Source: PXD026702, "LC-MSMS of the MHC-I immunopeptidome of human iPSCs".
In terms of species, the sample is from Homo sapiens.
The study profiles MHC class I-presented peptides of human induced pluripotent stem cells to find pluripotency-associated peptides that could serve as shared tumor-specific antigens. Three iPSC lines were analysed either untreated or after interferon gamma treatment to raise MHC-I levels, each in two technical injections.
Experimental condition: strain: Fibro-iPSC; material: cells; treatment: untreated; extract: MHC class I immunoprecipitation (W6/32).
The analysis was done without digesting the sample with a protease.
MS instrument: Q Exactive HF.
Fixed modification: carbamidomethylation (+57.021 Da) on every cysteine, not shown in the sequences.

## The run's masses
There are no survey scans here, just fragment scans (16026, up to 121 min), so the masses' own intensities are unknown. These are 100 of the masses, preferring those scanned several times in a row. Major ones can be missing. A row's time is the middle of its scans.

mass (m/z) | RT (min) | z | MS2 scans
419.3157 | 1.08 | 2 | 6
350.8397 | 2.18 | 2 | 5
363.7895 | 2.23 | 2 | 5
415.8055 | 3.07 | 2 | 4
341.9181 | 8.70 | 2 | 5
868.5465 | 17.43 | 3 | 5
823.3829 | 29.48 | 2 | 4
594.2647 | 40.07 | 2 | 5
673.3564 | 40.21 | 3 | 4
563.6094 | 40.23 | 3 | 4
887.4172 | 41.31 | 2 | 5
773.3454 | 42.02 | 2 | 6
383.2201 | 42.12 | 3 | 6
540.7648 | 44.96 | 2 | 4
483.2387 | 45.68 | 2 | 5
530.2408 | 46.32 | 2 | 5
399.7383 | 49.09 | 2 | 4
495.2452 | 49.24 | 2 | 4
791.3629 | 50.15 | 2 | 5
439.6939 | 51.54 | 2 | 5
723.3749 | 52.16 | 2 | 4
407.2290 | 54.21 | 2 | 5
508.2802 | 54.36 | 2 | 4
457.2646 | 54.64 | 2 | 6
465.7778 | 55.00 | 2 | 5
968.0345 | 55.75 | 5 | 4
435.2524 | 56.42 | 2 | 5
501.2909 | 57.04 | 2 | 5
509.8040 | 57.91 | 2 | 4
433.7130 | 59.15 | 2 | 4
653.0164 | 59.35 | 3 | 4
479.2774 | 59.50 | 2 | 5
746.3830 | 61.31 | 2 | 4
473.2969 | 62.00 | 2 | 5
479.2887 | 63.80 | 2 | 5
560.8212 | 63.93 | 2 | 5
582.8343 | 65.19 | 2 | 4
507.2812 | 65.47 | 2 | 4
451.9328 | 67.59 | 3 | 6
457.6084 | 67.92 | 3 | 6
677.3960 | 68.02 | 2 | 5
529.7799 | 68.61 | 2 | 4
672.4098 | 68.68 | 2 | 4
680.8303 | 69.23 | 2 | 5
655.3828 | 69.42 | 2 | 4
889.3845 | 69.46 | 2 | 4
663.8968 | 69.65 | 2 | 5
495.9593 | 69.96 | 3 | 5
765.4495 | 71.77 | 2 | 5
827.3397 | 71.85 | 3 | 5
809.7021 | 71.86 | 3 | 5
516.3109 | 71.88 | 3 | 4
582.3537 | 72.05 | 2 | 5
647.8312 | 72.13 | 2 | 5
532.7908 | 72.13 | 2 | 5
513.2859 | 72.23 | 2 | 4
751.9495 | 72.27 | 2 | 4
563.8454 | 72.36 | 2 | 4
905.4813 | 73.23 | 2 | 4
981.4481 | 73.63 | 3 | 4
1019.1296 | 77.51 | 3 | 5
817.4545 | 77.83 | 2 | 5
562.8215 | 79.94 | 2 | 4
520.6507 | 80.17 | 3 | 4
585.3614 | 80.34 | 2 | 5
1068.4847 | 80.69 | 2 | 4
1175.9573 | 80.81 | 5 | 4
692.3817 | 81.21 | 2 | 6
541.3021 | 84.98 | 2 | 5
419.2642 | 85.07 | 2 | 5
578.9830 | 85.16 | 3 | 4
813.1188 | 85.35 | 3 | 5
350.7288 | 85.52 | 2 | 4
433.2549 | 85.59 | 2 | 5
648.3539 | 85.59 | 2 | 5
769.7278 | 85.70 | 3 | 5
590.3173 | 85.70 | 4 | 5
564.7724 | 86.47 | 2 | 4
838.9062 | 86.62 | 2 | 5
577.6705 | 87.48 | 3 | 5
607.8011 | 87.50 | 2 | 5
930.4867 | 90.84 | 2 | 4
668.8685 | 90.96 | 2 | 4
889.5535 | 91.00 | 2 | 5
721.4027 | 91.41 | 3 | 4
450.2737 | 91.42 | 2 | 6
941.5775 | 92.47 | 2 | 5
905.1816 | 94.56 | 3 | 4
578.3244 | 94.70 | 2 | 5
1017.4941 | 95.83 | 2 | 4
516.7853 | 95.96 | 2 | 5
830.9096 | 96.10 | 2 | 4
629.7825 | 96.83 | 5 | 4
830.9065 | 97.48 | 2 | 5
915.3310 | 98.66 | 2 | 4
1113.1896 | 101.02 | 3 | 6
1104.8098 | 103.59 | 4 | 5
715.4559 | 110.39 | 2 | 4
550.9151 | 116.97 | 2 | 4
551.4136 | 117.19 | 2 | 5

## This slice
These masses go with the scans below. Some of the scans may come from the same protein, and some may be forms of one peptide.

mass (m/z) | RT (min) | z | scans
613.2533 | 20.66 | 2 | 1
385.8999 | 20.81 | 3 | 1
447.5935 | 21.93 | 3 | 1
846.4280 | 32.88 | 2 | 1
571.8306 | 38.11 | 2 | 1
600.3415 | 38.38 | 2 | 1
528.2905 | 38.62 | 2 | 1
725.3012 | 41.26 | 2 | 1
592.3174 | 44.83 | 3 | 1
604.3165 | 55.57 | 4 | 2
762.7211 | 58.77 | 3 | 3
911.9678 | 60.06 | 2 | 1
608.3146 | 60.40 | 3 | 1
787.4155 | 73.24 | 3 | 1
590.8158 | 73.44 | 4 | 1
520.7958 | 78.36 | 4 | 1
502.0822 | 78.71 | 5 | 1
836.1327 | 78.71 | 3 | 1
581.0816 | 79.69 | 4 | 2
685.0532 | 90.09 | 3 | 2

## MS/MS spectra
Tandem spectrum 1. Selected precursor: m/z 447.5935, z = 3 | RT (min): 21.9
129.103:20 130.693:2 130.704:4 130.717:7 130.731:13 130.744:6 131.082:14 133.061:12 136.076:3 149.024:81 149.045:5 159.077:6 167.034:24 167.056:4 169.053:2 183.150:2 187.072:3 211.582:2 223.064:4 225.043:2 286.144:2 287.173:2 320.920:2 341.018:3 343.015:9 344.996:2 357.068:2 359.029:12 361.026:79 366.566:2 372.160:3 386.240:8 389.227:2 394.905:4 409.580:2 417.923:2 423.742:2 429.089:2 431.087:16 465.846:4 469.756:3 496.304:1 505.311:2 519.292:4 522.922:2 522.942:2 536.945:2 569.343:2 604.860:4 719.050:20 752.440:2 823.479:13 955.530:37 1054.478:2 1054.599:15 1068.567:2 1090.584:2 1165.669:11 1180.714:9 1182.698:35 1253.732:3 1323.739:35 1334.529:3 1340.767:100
Fragment assignments: [(1340.77, "parent"), (955.53, "y8"), (1182.70, "y10"), (1054.60, "y9"), (131.08, "a2"), (133.06, "y1"), (1165.67, "y10-NH3"), (386.24, "b4"), (159.08, "b2"), (604.86, "b11²⁺"), (394.91, "y10³⁺"), (519.29, "y9-NH3²⁺"), (187.07, "y2-NH3"), (469.76, "y8-NH3²⁺"), (1253.73, "y11"), (752.44, "PERKLQ internal"), (569.34, "b10²⁺"), (505.31, "b9²⁺"), (287.17, "b3"), (496.30, "b9-H2O²⁺")]
Call: SAKVPERKLQAN, 99%

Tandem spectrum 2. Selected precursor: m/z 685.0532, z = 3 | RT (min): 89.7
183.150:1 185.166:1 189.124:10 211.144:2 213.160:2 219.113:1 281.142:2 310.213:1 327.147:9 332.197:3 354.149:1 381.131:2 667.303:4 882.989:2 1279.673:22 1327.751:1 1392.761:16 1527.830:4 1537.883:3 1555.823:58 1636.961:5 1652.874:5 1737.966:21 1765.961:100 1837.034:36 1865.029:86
Fragment assignments: [(1765.96, "b16"), (1865.03, "b17"), (1555.82, "b14"), (1837.03, "a17"), (1279.67, "b12"), (1737.97, "a16"), (1392.76, "b13"), (189.12, "y2"), (1652.87, "b15"), (1527.83, "a14"), (211.14, "PL internal"), (213.16, "LV internal"), (183.15, "PL-CO internal"), (310.21, "PLV internal"), (185.17, "LV-CO internal")]
Call: [Acetyl]-ADAGIRRVVPSDLYPLVLG, 90%

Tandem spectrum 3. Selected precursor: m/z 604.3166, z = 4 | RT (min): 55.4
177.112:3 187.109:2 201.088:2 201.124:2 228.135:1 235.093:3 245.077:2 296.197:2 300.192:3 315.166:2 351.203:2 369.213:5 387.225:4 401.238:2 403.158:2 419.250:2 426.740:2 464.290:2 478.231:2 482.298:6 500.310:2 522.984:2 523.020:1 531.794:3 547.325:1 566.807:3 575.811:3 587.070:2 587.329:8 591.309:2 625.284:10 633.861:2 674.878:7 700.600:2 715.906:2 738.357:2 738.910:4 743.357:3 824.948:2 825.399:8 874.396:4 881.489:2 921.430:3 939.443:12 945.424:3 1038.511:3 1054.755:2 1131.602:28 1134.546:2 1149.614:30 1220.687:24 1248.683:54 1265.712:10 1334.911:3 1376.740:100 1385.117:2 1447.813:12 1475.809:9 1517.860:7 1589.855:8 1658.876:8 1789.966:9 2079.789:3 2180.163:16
Fragment assignments: [(1376.74, "b13"), (1248.68, "b12"), (1149.61, "b11"), (1131.60, "b11-H2O"), (1220.69, "a12"), (2180.16, "b20"), (1447.81, "a14"), (939.44, "y8"), (625.28, "y5"), (1475.81, "b14"), (1789.97, "b17"), (1589.86, "b15"), (825.40, "y7"), (1658.88, "b16-H2O"), (387.23, "SISV internal"), (300.19, "ISV internal"), (921.43, "y8-H2O"), (1038.51, "y9"), (531.79, "b10²⁺"), (235.09, "y2"), (201.12, "SI internal"), (478.23, "KFDS internal"), (315.17, "SVQ internal"), (187.11, "SV internal"), (228.14, "VQ internal")]
Call: KRGSYRGGSISVQVNSIKFDSE, 90%

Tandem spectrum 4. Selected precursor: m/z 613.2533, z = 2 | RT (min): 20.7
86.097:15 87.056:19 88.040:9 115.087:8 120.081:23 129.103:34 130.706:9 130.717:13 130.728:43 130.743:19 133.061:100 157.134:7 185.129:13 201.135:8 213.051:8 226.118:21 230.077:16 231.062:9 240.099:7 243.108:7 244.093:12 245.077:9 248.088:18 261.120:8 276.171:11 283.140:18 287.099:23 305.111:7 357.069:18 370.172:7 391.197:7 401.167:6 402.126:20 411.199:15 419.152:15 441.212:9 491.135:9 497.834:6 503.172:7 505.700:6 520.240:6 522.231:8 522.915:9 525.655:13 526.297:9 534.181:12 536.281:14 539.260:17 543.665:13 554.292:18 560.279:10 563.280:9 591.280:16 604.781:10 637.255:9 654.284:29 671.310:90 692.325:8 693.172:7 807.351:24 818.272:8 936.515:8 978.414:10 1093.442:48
Fragment assignments: [(133.06, "y1"), (1093.44, "b11"), (807.35, "b7"), (120.08, "immonium F"), (287.10, "y3-H2O"), (402.13, "y5-NH3"), (87.06, "immonium N"), (248.09, "y2"), (591.28, "b5"), (230.08, "y2-H2O"), (419.15, "y5"), (534.18, "y6"), (276.17, "b2"), (978.41, "b10"), (231.06, "y2-NH3"), (88.04, "immonium D"), (563.28, "a5"), (692.33, "b6"), (818.27, "y9-NH3"), (305.11, "y3"), (391.20, "b3"), (520.24, "b4")]
Call: FKDEATDGGGDN, 99%

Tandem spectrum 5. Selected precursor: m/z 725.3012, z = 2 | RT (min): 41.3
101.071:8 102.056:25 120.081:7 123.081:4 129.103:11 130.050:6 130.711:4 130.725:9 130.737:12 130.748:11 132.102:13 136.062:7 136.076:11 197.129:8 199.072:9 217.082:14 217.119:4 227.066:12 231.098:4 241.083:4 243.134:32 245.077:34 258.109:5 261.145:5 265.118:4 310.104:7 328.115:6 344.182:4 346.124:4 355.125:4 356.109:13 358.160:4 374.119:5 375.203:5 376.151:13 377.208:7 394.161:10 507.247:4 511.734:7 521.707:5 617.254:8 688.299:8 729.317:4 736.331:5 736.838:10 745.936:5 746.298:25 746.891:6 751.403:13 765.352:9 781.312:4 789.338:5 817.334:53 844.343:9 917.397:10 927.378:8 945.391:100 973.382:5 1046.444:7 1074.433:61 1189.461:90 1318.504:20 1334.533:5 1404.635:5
Fragment assignments: [(945.39, "b8"), (1189.46, "b10"), (1074.43, "b9"), (817.33, "b7"), (245.08, "ED internal"), (243.13, "y2-H2O"), (102.06, "a1"), (746.30, "b6"), (1318.50, "b11"), (217.08, "b2"), (132.10, "y1"), (356.11, "EDE-H2O internal"), (227.07, "ED-H2O internal"), (917.40, "a8"), (199.07, "b2-H2O"), (617.25, "b5"), (101.07, "immonium Q"), (927.38, "b8-H2O"), (1046.44, "a9"), (328.12, "b3-H2O"), (130.05, "b1"), (261.15, "y2"), (374.12, "EDE internal"), (258.11, "QE internal"), (789.34, "a7"), (346.12, "b3"), (358.16, "y3-H2O")]
Call: [Acetyl]-SSEDREAQEDEL, 99%

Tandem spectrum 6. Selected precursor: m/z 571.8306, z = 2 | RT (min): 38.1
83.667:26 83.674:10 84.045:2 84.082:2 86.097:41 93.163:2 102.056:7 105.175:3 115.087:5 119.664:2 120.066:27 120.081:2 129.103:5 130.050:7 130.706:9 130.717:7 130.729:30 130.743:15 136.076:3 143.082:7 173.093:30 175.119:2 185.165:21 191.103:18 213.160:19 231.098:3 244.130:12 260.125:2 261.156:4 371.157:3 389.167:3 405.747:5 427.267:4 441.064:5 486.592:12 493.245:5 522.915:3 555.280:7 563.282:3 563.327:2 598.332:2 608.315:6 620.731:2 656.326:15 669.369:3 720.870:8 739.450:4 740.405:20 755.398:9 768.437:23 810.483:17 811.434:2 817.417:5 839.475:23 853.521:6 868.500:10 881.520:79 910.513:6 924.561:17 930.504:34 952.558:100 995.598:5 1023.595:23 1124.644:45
Fragment assignments: [(952.56, "b10"), (881.52, "b9"), (86.10, "immonium L/I"), (930.50, "y10"), (173.09, "y2-H2O"), (120.07, "y1"), (1023.60, "b11"), (185.17, "a2"), (213.16, "b2"), (191.10, "y2"), (810.48, "b8"), (924.56, "a10"), (244.13, "y3-H2O"), (102.06, "y1-H2O"), (143.08, "AA internal"), (995.60, "a11"), (817.42, "y9"), (405.75, "b8²⁺"), (115.09, "AA-CO internal"), (739.45, "b7"), (84.05, "immonium E-H2O")]
Call: IVIERGAAAAAT, 99%

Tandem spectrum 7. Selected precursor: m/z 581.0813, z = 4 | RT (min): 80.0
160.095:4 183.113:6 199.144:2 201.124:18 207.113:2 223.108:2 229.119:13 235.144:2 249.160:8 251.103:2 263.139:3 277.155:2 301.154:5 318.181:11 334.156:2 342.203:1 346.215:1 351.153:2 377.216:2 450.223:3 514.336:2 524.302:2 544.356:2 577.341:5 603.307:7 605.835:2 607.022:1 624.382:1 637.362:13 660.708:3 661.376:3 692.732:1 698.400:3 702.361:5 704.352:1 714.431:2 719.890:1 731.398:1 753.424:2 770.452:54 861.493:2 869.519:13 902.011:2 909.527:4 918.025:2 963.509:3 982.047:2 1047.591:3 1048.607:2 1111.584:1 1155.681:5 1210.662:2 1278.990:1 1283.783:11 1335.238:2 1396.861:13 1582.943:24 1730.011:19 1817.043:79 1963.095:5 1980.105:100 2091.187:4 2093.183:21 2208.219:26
Fragment assignments: [(1980.11, "y16"), (1817.04, "y15"), (770.45, "y6"), (2208.22, "y18"), (1582.94, "y13"), (2093.18, "y17"), (1730.01, "y14"), (201.12, "a2"), (1396.86, "y12"), (869.52, "y7"), (229.12, "b2"), (1283.78, "y11"), (249.16, "IY-CO internal"), (1963.10, "y16-NH3"), (1155.68, "y10"), (577.34, "y14³⁺"), (698.40, "y17³⁺"), (660.71, "y16³⁺"), (277.16, "IY internal"), (753.42, "y6-NH3"), (223.11, "YS-CO internal"), (334.16, "FW internal"), (544.36, "y4"), (982.05, "y16-NH3²⁺"), (251.10, "YS internal"), (377.22, "y6-NH3²⁺"), (342.20, "b3"), (624.38, "PERKL internal")]
Call: LDIYSFWLKSAKVPERKLQ, 99%

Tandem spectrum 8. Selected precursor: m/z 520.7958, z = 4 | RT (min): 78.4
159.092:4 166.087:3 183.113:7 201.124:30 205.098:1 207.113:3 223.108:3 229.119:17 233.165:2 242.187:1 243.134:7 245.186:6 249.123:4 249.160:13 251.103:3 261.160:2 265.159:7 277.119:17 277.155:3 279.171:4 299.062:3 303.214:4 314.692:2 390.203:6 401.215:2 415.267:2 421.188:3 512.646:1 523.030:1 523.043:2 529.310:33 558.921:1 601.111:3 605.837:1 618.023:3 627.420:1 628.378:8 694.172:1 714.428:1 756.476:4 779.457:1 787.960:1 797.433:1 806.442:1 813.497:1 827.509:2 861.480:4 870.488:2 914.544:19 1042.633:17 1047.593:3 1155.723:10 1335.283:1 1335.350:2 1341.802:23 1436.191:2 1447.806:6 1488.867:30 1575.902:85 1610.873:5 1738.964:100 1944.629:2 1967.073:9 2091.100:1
Against scan 7, the neutral mass is about 241.14 Da lighter. Shared peaks include scan 7's b2. Moved by the same mass: scan 7's y4 to 303.21 (y2 here), y6 to 529.31 (y4 here), y7 to 628.38 (y5 here), y10 to 914.54 (y8 here), y11 to 1042.63 (y9 here).
Fragment assignments: [(1738.96, "y14"), (1575.90, "y13"), (529.31, "y4"), (1488.87, "y12"), (201.12, "a2"), (1341.80, "y11"), (914.54, "y8"), (1042.63, "y9"), (229.12, "b2"), (249.16, "IY-CO internal"), (1155.72, "y10"), (1967.07, "y16"), (628.38, "y5"), (265.16, "y4²⁺"), (861.48, "y14-NH3²⁺"), (159.09, "immonium W"), (303.21, "y2"), (756.48, "y6"), (277.16, "IY internal"), (618.02, "y15³⁺"), (421.19, "SFW internal"), (223.11, "YS-CO internal"), (251.10, "YS internal"), (415.27, "KSAK internal"), (827.51, "y7"), (314.69, "y5²⁺"), (779.46, "y13-H2O²⁺"), (242.19, "LK internal")]
Call: LDIYSFWLKSAKVPERK, 99%

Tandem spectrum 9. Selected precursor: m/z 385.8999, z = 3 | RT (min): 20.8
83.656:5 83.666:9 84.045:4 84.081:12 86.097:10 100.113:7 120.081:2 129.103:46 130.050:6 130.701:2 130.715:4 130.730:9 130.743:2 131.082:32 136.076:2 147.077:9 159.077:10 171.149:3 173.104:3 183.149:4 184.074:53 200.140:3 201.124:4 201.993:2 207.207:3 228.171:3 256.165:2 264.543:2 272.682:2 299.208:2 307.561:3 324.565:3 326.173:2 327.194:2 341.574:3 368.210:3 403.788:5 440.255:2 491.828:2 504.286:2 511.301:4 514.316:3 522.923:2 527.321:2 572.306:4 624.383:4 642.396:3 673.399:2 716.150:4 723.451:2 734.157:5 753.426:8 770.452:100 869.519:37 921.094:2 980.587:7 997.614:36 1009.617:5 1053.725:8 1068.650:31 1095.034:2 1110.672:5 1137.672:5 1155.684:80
Relative to scan 1, the neutral mass is about 185.08 Da lighter. Shared peaks include scan 1's b2. Moved by the same mass: that scan's y8 to 770.45 (y6 here), y9 to 869.52 (y7 here), y10 to 997.61 (y8 here), y11 to 1068.65 (y9 here).
Fragment assignments: [(770.45, "y6"), (1155.68, "parent"), (869.52, "y7"), (997.61, "y8"), (131.08, "a2"), (1068.65, "y9"), (84.08, "immonium K-NH3"), (86.10, "immonium L/I"), (159.08, "b2"), (147.08, "y1"), (753.43, "y6-NH3"), (980.59, "y8-NH3"), (130.05, "y1-NH3"), (1009.62, "b9"), (84.05, "immonium E-H2O"), (624.38, "PERKL internal"), (511.30, "PERK internal"), (200.14, "AK internal"), (228.17, "KV internal"), (272.68, "y4²⁺"), (673.40, "y5"), (299.21, "AKV internal"), (440.26, "b8-NH3²⁺"), (326.17, "VPE internal")]
Call: SAKVPERKLQ, 99%

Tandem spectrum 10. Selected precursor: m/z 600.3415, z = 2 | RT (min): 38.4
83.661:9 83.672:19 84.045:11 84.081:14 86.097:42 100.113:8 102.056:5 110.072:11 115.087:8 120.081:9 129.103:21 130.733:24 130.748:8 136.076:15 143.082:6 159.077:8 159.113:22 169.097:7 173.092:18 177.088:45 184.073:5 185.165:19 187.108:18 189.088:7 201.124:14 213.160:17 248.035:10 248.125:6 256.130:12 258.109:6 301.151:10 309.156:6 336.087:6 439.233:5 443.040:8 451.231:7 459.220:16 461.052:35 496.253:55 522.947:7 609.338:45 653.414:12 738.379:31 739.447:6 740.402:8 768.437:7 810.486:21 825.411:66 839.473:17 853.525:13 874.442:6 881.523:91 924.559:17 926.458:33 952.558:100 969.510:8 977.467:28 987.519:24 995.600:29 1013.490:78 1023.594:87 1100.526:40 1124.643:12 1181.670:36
Against scan 6, the neutral mass is about 57.02 Da heavier. The peaks in common include that scan's b2, b7, b8, b9, b10 and b11. Shifted by that mass: scan 6's y1 to 177.09 (y2 here), y2 to 248.13 (y3 here), y9 to 874.44 (y10 here), y10 to 987.52 (y11 here).
Fragment assignments: [(952.56, "b10"), (881.52, "b9"), (1023.59, "b11"), (177.09, "y2"), (86.10, "immonium L/I"), (995.60, "a11"), (987.52, "y11"), (810.49, "b8"), (185.17, "a2"), (213.16, "b2"), (924.56, "a10"), (853.53, "a9"), (1124.64, "b12"), (84.05, "immonium E-H2O"), (301.15, "y4-H2O"), (159.08, "y2-H2O"), (969.51, "y11-H2O"), (739.45, "b7"), (248.13, "y3"), (874.44, "y10"), (102.06, "immonium E")]
Call: IVIERGAAAAATG, 99%

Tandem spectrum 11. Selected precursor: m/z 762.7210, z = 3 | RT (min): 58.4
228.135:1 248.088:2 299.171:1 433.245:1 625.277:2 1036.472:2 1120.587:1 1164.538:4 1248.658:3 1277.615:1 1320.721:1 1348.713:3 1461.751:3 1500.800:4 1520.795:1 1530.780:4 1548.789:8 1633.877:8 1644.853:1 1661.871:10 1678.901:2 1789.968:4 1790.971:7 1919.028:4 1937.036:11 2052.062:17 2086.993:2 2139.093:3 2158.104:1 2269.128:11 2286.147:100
Compared with scan 3, the neutral mass is about 128.10 Da lighter. The peaks in common include scan 3's y5. Shifted by that mass: scan 3's b12 to 1120.59 (b11 here), b15 to 1461.75 (b14 here), b17 to 1661.87 (b16 here), b20 to 2052.06 (b19 here).
Fragment assignments: [(2286.15, "parent"), (2052.06, "b19"), (1937.04, "b18"), (1661.87, "b16"), (1548.79, "b15"), (1633.88, "a16"), (1790.97, "b17 iso1"), (1919.03, "b18-H2O"), (1530.78, "b15-H2O"), (1789.97, "b17"), (2139.09, "b20"), (1461.75, "b14"), (625.28, "y5"), (1644.85, "b16-NH3"), (1520.80, "a15"), (1120.59, "b11")]
Call: RGSYRGGSISVQVNSIKFDSE, 90%

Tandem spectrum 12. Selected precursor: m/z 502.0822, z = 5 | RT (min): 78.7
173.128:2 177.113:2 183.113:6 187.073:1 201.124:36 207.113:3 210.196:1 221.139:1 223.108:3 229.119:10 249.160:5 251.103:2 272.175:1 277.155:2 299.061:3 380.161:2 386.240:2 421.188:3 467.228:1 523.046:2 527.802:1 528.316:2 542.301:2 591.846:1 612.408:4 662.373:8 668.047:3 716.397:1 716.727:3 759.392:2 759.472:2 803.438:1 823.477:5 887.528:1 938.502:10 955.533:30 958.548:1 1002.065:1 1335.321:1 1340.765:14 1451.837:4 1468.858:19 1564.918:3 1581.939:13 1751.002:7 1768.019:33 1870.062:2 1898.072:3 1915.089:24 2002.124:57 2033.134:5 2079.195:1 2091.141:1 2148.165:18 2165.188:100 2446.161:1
Compared with scan 7, the neutral mass is about 185.08 Da heavier. Shared peaks include scan 7's b2. Moved by the same mass: that scan's y6 to 955.53 (y8 here), y10 to 1340.77 (y12 here), y11 to 1468.86 (y13 here), y12 to 1581.94 (y14 here), y13 to 1768.02 (y15 here).
Fragment assignments: [(2165.19, "y18"), (2002.12, "y17"), (201.12, "a2"), (1768.02, "y15"), (955.53, "y8"), (1915.09, "y16"), (1468.86, "y13"), (2148.17, "y18-NH3"), (1340.77, "y12"), (1581.94, "y14"), (229.12, "b2"), (938.50, "y8-NH3"), (662.37, "y12-NH3²⁺"), (1751.00, "y15-NH3"), (249.16, "IY-CO internal"), (1451.84, "y13-NH3"), (1898.07, "y16-NH3"), (421.19, "SFW internal"), (223.11, "YS-CO internal"), (668.05, "y17³⁺"), (1564.92, "y14-NH3"), (251.10, "YS internal"), (386.24, "SAKV internal"), (277.16, "IY internal"), (187.07, "y2-NH3"), (527.80, "y9²⁺"), (591.85, "y10²⁺")]
Call: LDIYSFWLKSAKVPERKLQAN, 99%

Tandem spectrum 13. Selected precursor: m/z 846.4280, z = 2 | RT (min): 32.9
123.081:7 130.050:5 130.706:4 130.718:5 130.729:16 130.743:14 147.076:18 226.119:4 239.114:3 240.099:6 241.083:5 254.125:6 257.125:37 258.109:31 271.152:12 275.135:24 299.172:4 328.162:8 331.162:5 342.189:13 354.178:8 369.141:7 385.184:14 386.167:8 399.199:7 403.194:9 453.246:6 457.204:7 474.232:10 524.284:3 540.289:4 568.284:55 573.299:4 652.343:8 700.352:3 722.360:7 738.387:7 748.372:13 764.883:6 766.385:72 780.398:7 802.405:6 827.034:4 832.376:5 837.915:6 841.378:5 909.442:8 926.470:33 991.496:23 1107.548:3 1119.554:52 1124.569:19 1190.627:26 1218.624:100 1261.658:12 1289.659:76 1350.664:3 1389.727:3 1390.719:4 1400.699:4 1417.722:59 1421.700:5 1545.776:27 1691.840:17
Fragment assignments: [(1218.62, "b11"), (1289.66, "b12"), (766.39, "b7"), (1417.72, "b13"), (568.28, "b5"), (1119.55, "b10"), (257.13, "y2-H2O"), (926.47, "y8"), (258.11, "y2-NH3"), (1545.78, "b14"), (1190.63, "a11"), (275.14, "y2"), (991.50, "b9"), (1124.57, "y10"), (147.08, "y1"), (1691.84, "parent"), (385.18, "y3-H2O"), (748.37, "b7-H2O"), (342.19, "b3"), (271.15, "b2"), (1261.66, "a12"), (474.23, "y4"), (403.19, "y3"), (652.34, "PQQVAQ internal"), (386.17, "y3-NH3"), (909.44, "y8-NH3"), (354.18, "PQQ internal"), (328.16, "AQQ internal"), (738.39, "a7"), (457.20, "y4-NH3"), (780.40, "y14-H2O²⁺"), (837.92, "parent-NH3²⁺"), (453.25, "PQQV internal"), (764.88, "b14-NH3²⁺"), (254.13, "b2-NH3"), (1421.70, "y13"), (130.05, "y1-NH3"), (573.30, "y5"), (540.29, "a5"), (1400.70, "b13-NH3"), (299.17, "QVA internal"), (226.12, "PQ internal"), (1390.72, "a13 iso1"), (1107.55, "y10-NH3"), (1389.73, "a13"), (524.28, "PQQVA internal"), (1350.66, "y12"), (700.35, "b13-H2O²⁺")]
Call: NRAPEPTPQQVAQQQ, 99%

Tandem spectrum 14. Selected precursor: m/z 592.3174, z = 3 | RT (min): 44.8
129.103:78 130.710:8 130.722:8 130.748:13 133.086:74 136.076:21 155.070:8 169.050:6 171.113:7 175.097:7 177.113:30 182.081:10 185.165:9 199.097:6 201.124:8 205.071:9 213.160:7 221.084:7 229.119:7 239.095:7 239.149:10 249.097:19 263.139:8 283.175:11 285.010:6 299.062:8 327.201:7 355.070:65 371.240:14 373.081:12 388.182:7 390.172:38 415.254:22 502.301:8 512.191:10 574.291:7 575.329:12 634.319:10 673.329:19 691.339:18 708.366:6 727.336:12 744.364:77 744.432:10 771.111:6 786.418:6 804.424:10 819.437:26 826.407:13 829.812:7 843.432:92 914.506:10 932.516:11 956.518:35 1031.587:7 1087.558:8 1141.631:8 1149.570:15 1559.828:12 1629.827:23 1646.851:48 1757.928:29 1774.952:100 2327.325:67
Fragment assignments: [(1774.95, "parent"), (843.43, "y8"), (744.36, "y7"), (1646.85, "y16"), (956.52, "y9"), (819.44, "b8"), (1629.83, "y16-NH3"), (673.33, "y6"), (691.34, "b7"), (826.41, "y8-NH3"), (727.34, "y7-NH3"), (1559.83, "y15"), (932.52, "b9"), (634.32, "b6"), (914.51, "b9-H2O"), (1141.63, "y11"), (1031.59, "b10"), (388.18, "y4")]
Call: KSAEAFGKIVAERPGTN, 99%

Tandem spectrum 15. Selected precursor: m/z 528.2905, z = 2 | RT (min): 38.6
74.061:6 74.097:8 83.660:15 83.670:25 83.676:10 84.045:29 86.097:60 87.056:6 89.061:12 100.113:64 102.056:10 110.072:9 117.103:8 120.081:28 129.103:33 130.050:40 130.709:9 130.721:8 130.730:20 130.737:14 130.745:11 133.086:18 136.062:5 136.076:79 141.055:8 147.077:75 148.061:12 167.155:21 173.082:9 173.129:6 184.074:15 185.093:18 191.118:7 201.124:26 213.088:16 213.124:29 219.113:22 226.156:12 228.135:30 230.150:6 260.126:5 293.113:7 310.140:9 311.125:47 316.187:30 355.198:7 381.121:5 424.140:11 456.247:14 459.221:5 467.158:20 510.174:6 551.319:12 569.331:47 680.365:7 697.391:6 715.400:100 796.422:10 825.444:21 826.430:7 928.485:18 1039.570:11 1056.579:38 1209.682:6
Fragment assignments: [(715.40, "y6"), (147.08, "y1"), (86.10, "immonium L/I"), (569.33, "PKETL internal"), (130.05, "y1-NH3"), (213.12, "b2"), (84.05, "immonium E-H2O"), (825.44, "y7-H2O"), (456.25, "PKET internal"), (796.42, "b7"), (102.06, "immonium E"), (826.43, "y7-NH3"), (355.20, "PKE internal"), (74.06, "immonium T"), (697.39, "y6-H2O")]
Call: [Acetyl]-AVQPKETLQ, 99%

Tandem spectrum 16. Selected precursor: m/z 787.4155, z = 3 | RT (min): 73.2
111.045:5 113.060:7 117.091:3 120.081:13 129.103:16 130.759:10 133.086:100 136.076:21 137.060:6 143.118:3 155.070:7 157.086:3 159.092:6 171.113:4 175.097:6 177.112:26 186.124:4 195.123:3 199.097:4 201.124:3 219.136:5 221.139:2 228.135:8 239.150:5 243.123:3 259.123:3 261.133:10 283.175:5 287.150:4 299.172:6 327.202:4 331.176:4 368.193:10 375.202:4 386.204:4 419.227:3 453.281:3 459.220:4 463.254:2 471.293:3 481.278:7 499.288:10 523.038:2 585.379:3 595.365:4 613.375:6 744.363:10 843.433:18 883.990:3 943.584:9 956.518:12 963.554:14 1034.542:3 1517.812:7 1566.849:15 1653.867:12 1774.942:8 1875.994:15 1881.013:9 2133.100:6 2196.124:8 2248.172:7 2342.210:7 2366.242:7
Relative to scan 14, the neutral mass is about 585.29 Da heavier. Shared peaks include scan 14's y7, y8 and y9. Shifted by that mass: that scan's b9 to 1517.81 (b14 here).
Fragment assignments: [(843.43, "y8"), (1875.99, "y18"), (120.08, "immonium F"), (956.52, "y9"), (744.36, "y7"), (228.14, "b2"), (1774.94, "y17"), (1517.81, "b14"), (299.17, "b3"), (159.09, "immonium W"), (2133.10, "y20")]
Call: LNAWTKSAEAFGKIVAERPGTN, 90%

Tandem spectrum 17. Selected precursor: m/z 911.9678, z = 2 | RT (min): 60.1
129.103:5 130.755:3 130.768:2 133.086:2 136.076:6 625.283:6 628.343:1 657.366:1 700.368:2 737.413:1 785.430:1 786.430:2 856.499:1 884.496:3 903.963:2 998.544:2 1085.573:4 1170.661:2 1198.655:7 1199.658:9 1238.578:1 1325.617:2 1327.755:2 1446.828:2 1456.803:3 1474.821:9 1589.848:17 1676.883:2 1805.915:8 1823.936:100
Compared with scan 11, this peptide measures about 463.22 Da lighter. Shared peaks include scan 11's y5. Shifted by that mass: scan 11's b11 to 657.37 (b7 here), b14 to 998.54 (b10 here), b15 to 1085.57 (b11 here), b16 to 1198.66 (b12 here).
Fragment assignments: [(1199.66, "b12 iso1"), (1198.66, "b12"), (625.28, "y5"), (1085.57, "b11"), (1456.80, "b14-NH3"), (884.50, "b9"), (998.54, "b10"), (1170.66, "a12"), (785.43, "b8"), (657.37, "b7"), (737.41, "b14²⁺"), (856.50, "a9")]
Call: RGGSISVQVNSIKFDSE, 90%

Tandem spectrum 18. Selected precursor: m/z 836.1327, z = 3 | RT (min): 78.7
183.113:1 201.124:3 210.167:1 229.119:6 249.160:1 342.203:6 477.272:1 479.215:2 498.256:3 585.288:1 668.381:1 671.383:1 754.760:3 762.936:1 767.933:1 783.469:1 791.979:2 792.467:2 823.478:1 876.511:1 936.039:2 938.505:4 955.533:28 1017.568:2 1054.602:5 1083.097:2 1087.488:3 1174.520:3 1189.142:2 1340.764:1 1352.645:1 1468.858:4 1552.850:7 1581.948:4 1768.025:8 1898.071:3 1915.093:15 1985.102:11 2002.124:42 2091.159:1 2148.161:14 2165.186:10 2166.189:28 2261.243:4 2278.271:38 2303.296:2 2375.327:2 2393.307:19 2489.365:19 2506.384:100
The same neutral mass as scan 12, at another charge and at about the same time. Shared peaks include that scan's y8, y12, y13, y14, y15, y16, y17 and y18.
Fragment assignments: [(2506.38, "parent"), (2002.12, "y17"), (2278.27, "y19"), (955.53, "y8"), (2393.31, "y20"), (1915.09, "y16"), (2148.16, "y18-NH3"), (1985.10, "y17-NH3"), (2165.19, "y18"), (1768.03, "y15"), (342.20, "b3"), (229.12, "b2"), (1054.60, "y9"), (1581.95, "y14"), (2261.24, "y19-NH3"), (938.51, "y8-NH3"), (1468.86, "y13"), (1898.07, "y16-NH3"), (201.12, "a2"), (1083.10, "y18²⁺"), (479.22, "DIYS internal"), (2303.30, "b19"), (1340.76, "y12")]
Call: LDIYSFWLKSAKVPERKLQAN, 99%

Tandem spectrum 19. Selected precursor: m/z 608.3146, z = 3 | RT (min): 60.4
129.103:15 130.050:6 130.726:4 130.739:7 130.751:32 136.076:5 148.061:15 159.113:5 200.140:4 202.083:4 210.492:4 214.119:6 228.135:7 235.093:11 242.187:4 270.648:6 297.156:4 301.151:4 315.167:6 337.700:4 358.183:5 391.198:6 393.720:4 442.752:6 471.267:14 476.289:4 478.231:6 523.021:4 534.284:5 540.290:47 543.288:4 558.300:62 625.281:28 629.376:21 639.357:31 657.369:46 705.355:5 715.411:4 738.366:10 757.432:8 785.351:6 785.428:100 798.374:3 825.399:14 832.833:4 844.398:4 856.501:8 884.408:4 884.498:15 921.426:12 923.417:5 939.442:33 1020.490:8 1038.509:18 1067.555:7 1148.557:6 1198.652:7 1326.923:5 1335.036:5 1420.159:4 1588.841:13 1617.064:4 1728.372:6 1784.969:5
The same neutral mass as scan 17, in a different charge state and at about the same time. The peaks in common include scan 17's b7, b8, b9, b12 and y5.
Fragment assignments: [(785.43, "b8"), (558.30, "b6"), (540.29, "b6-H2O"), (657.37, "b7"), (939.44, "y8"), (639.36, "b7-H2O"), (625.28, "y5"), (629.38, "a7"), (1038.51, "y9"), (884.50, "b9"), (148.06, "y1"), (825.40, "y7"), (471.27, "b5"), (1588.84, "b15"), (921.43, "y8-H2O"), (235.09, "y2"), (738.37, "y6"), (1020.49, "y9-H2O"), (757.43, "a8"), (856.50, "a9"), (1198.65, "b12"), (228.14, "VQ internal"), (1067.56, "b11-H2O"), (391.20, "KFD internal"), (1148.56, "y10-H2O"), (214.12, "VN internal"), (315.17, "SVQ internal"), (442.75, "b9²⁺"), (478.23, "KFDS internal"), (130.05, "y1-H2O"), (270.65, "b6-H2O²⁺"), (358.18, "b4"), (534.28, "b11-H2O²⁺"), (242.19, "IK internal"), (297.16, "SVQ-H2O internal"), (543.29, "b11²⁺"), (301.15, "VNS internal"), (202.08, "NS internal"), (476.29, "SIKF internal"), (200.14, "VQ-CO internal")]
Call: RGGSISVQVNSIKFDSE, 99%

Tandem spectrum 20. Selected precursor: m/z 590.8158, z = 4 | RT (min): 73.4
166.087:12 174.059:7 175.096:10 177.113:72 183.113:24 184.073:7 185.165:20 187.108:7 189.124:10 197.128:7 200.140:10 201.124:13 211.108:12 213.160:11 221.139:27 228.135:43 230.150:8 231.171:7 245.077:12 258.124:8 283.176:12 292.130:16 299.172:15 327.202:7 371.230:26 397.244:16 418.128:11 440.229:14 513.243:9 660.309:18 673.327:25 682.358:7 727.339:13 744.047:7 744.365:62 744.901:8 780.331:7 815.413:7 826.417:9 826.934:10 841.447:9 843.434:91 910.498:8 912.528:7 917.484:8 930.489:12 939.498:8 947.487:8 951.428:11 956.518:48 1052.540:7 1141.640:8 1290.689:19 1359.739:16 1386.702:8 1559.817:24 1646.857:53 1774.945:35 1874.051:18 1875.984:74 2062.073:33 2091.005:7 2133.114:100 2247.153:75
The same neutral mass as scan 16, at another charge and at about the same time. The peaks in common include that scan's b2, b3, y7, y8, y9, y17, y18 and y20.
Fragment assignments: [(2133.11, "y20"), (843.43, "y8"), (2247.15, "y21"), (1875.98, "y18"), (744.37, "y7"), (1646.86, "y16"), (956.52, "y9"), (228.14, "b2"), (1774.95, "y17"), (2062.07, "y19"), (673.33, "y6"), (1559.82, "y15"), (185.17, "IV-CO internal"), (1359.74, "y13"), (299.17, "b3"), (440.23, "ERPG internal"), (727.34, "y7-NH3"), (211.11, "b2-NH3"), (213.16, "IV internal"), (200.14, "a2"), (939.50, "y9-NH3"), (258.12, "AW internal"), (744.90, "y14²⁺"), (230.15, "TK internal"), (1141.64, "y11"), (815.41, "y16-NH3²⁺")]
Call: LNAWTKSAEAFGKIVAERPGTN, 99%

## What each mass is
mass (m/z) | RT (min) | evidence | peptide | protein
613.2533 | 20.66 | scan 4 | FKDEATDGGGDN | CHD4
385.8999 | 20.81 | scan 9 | SAKVPERKLQ | NOLC1
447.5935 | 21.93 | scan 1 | SAKVPERKLQAN | NOLC1
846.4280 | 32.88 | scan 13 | NRAPEPTPQQVAQQQ | CHD4
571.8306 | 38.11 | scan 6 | IVIERGAAAAAT | TRIM28
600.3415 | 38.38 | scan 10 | IVIERGAAAAATG | TRIM28
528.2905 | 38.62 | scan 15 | [Acetyl]-AVQPKETLQ | MSH2
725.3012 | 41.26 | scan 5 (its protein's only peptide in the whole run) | [Acetyl]-SSEDREAQEDEL | RNF14 (rests on one peptide)
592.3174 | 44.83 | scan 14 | KSAEAFGKIVAERPGTN | TRIM28
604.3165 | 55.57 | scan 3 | KRGSYRGGSISVQVNSIKFDSE | NOLC1
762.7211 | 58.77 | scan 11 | RGSYRGGSISVQVNSIKFDSE | NOLC1
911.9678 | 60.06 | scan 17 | RGGSISVQVNSIKFDSE | NOLC1
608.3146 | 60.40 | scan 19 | RGGSISVQVNSIKFDSE | NOLC1
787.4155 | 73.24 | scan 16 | LNAWTKSAEAFGKIVAERPGTN | TRIM28
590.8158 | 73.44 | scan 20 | LNAWTKSAEAFGKIVAERPGTN | TRIM28
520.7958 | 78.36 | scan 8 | LDIYSFWLKSAKVPERK | NOLC1
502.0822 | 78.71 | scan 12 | LDIYSFWLKSAKVPERKLQAN | NOLC1
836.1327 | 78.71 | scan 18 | LDIYSFWLKSAKVPERKLQAN | NOLC1
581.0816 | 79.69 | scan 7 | LDIYSFWLKSAKVPERKLQ | NOLC1
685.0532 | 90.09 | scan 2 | [Acetyl]-ADAGIRRVVPSDLYPLVLG | NOLC1

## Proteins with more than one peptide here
- Scans 1, 2, 3, 7, 8, 9, 11, 12, 17, 18 and 19: 9 peptides of Nucleolar and coiled-body phosphoprotein 1 (NOLC1, Q14978). These scans cover residues 2-20, 51-71 and 678-699 of its 699 residues.
- Scans 4 and 13: 2 peptides of Chromodomain-helicase-DNA-binding protein 4 (CHD4, Q14839). These scans cover residues 1227-1238 and 1898-1912 of its 1912 residues.
- Scans 6, 10, 14, 16 and 20: 4 peptides of Transcription intermediary factor 1-beta (TRIM28, Q13263). These scans cover residues 395-416 and 520-532 of its 835 residues.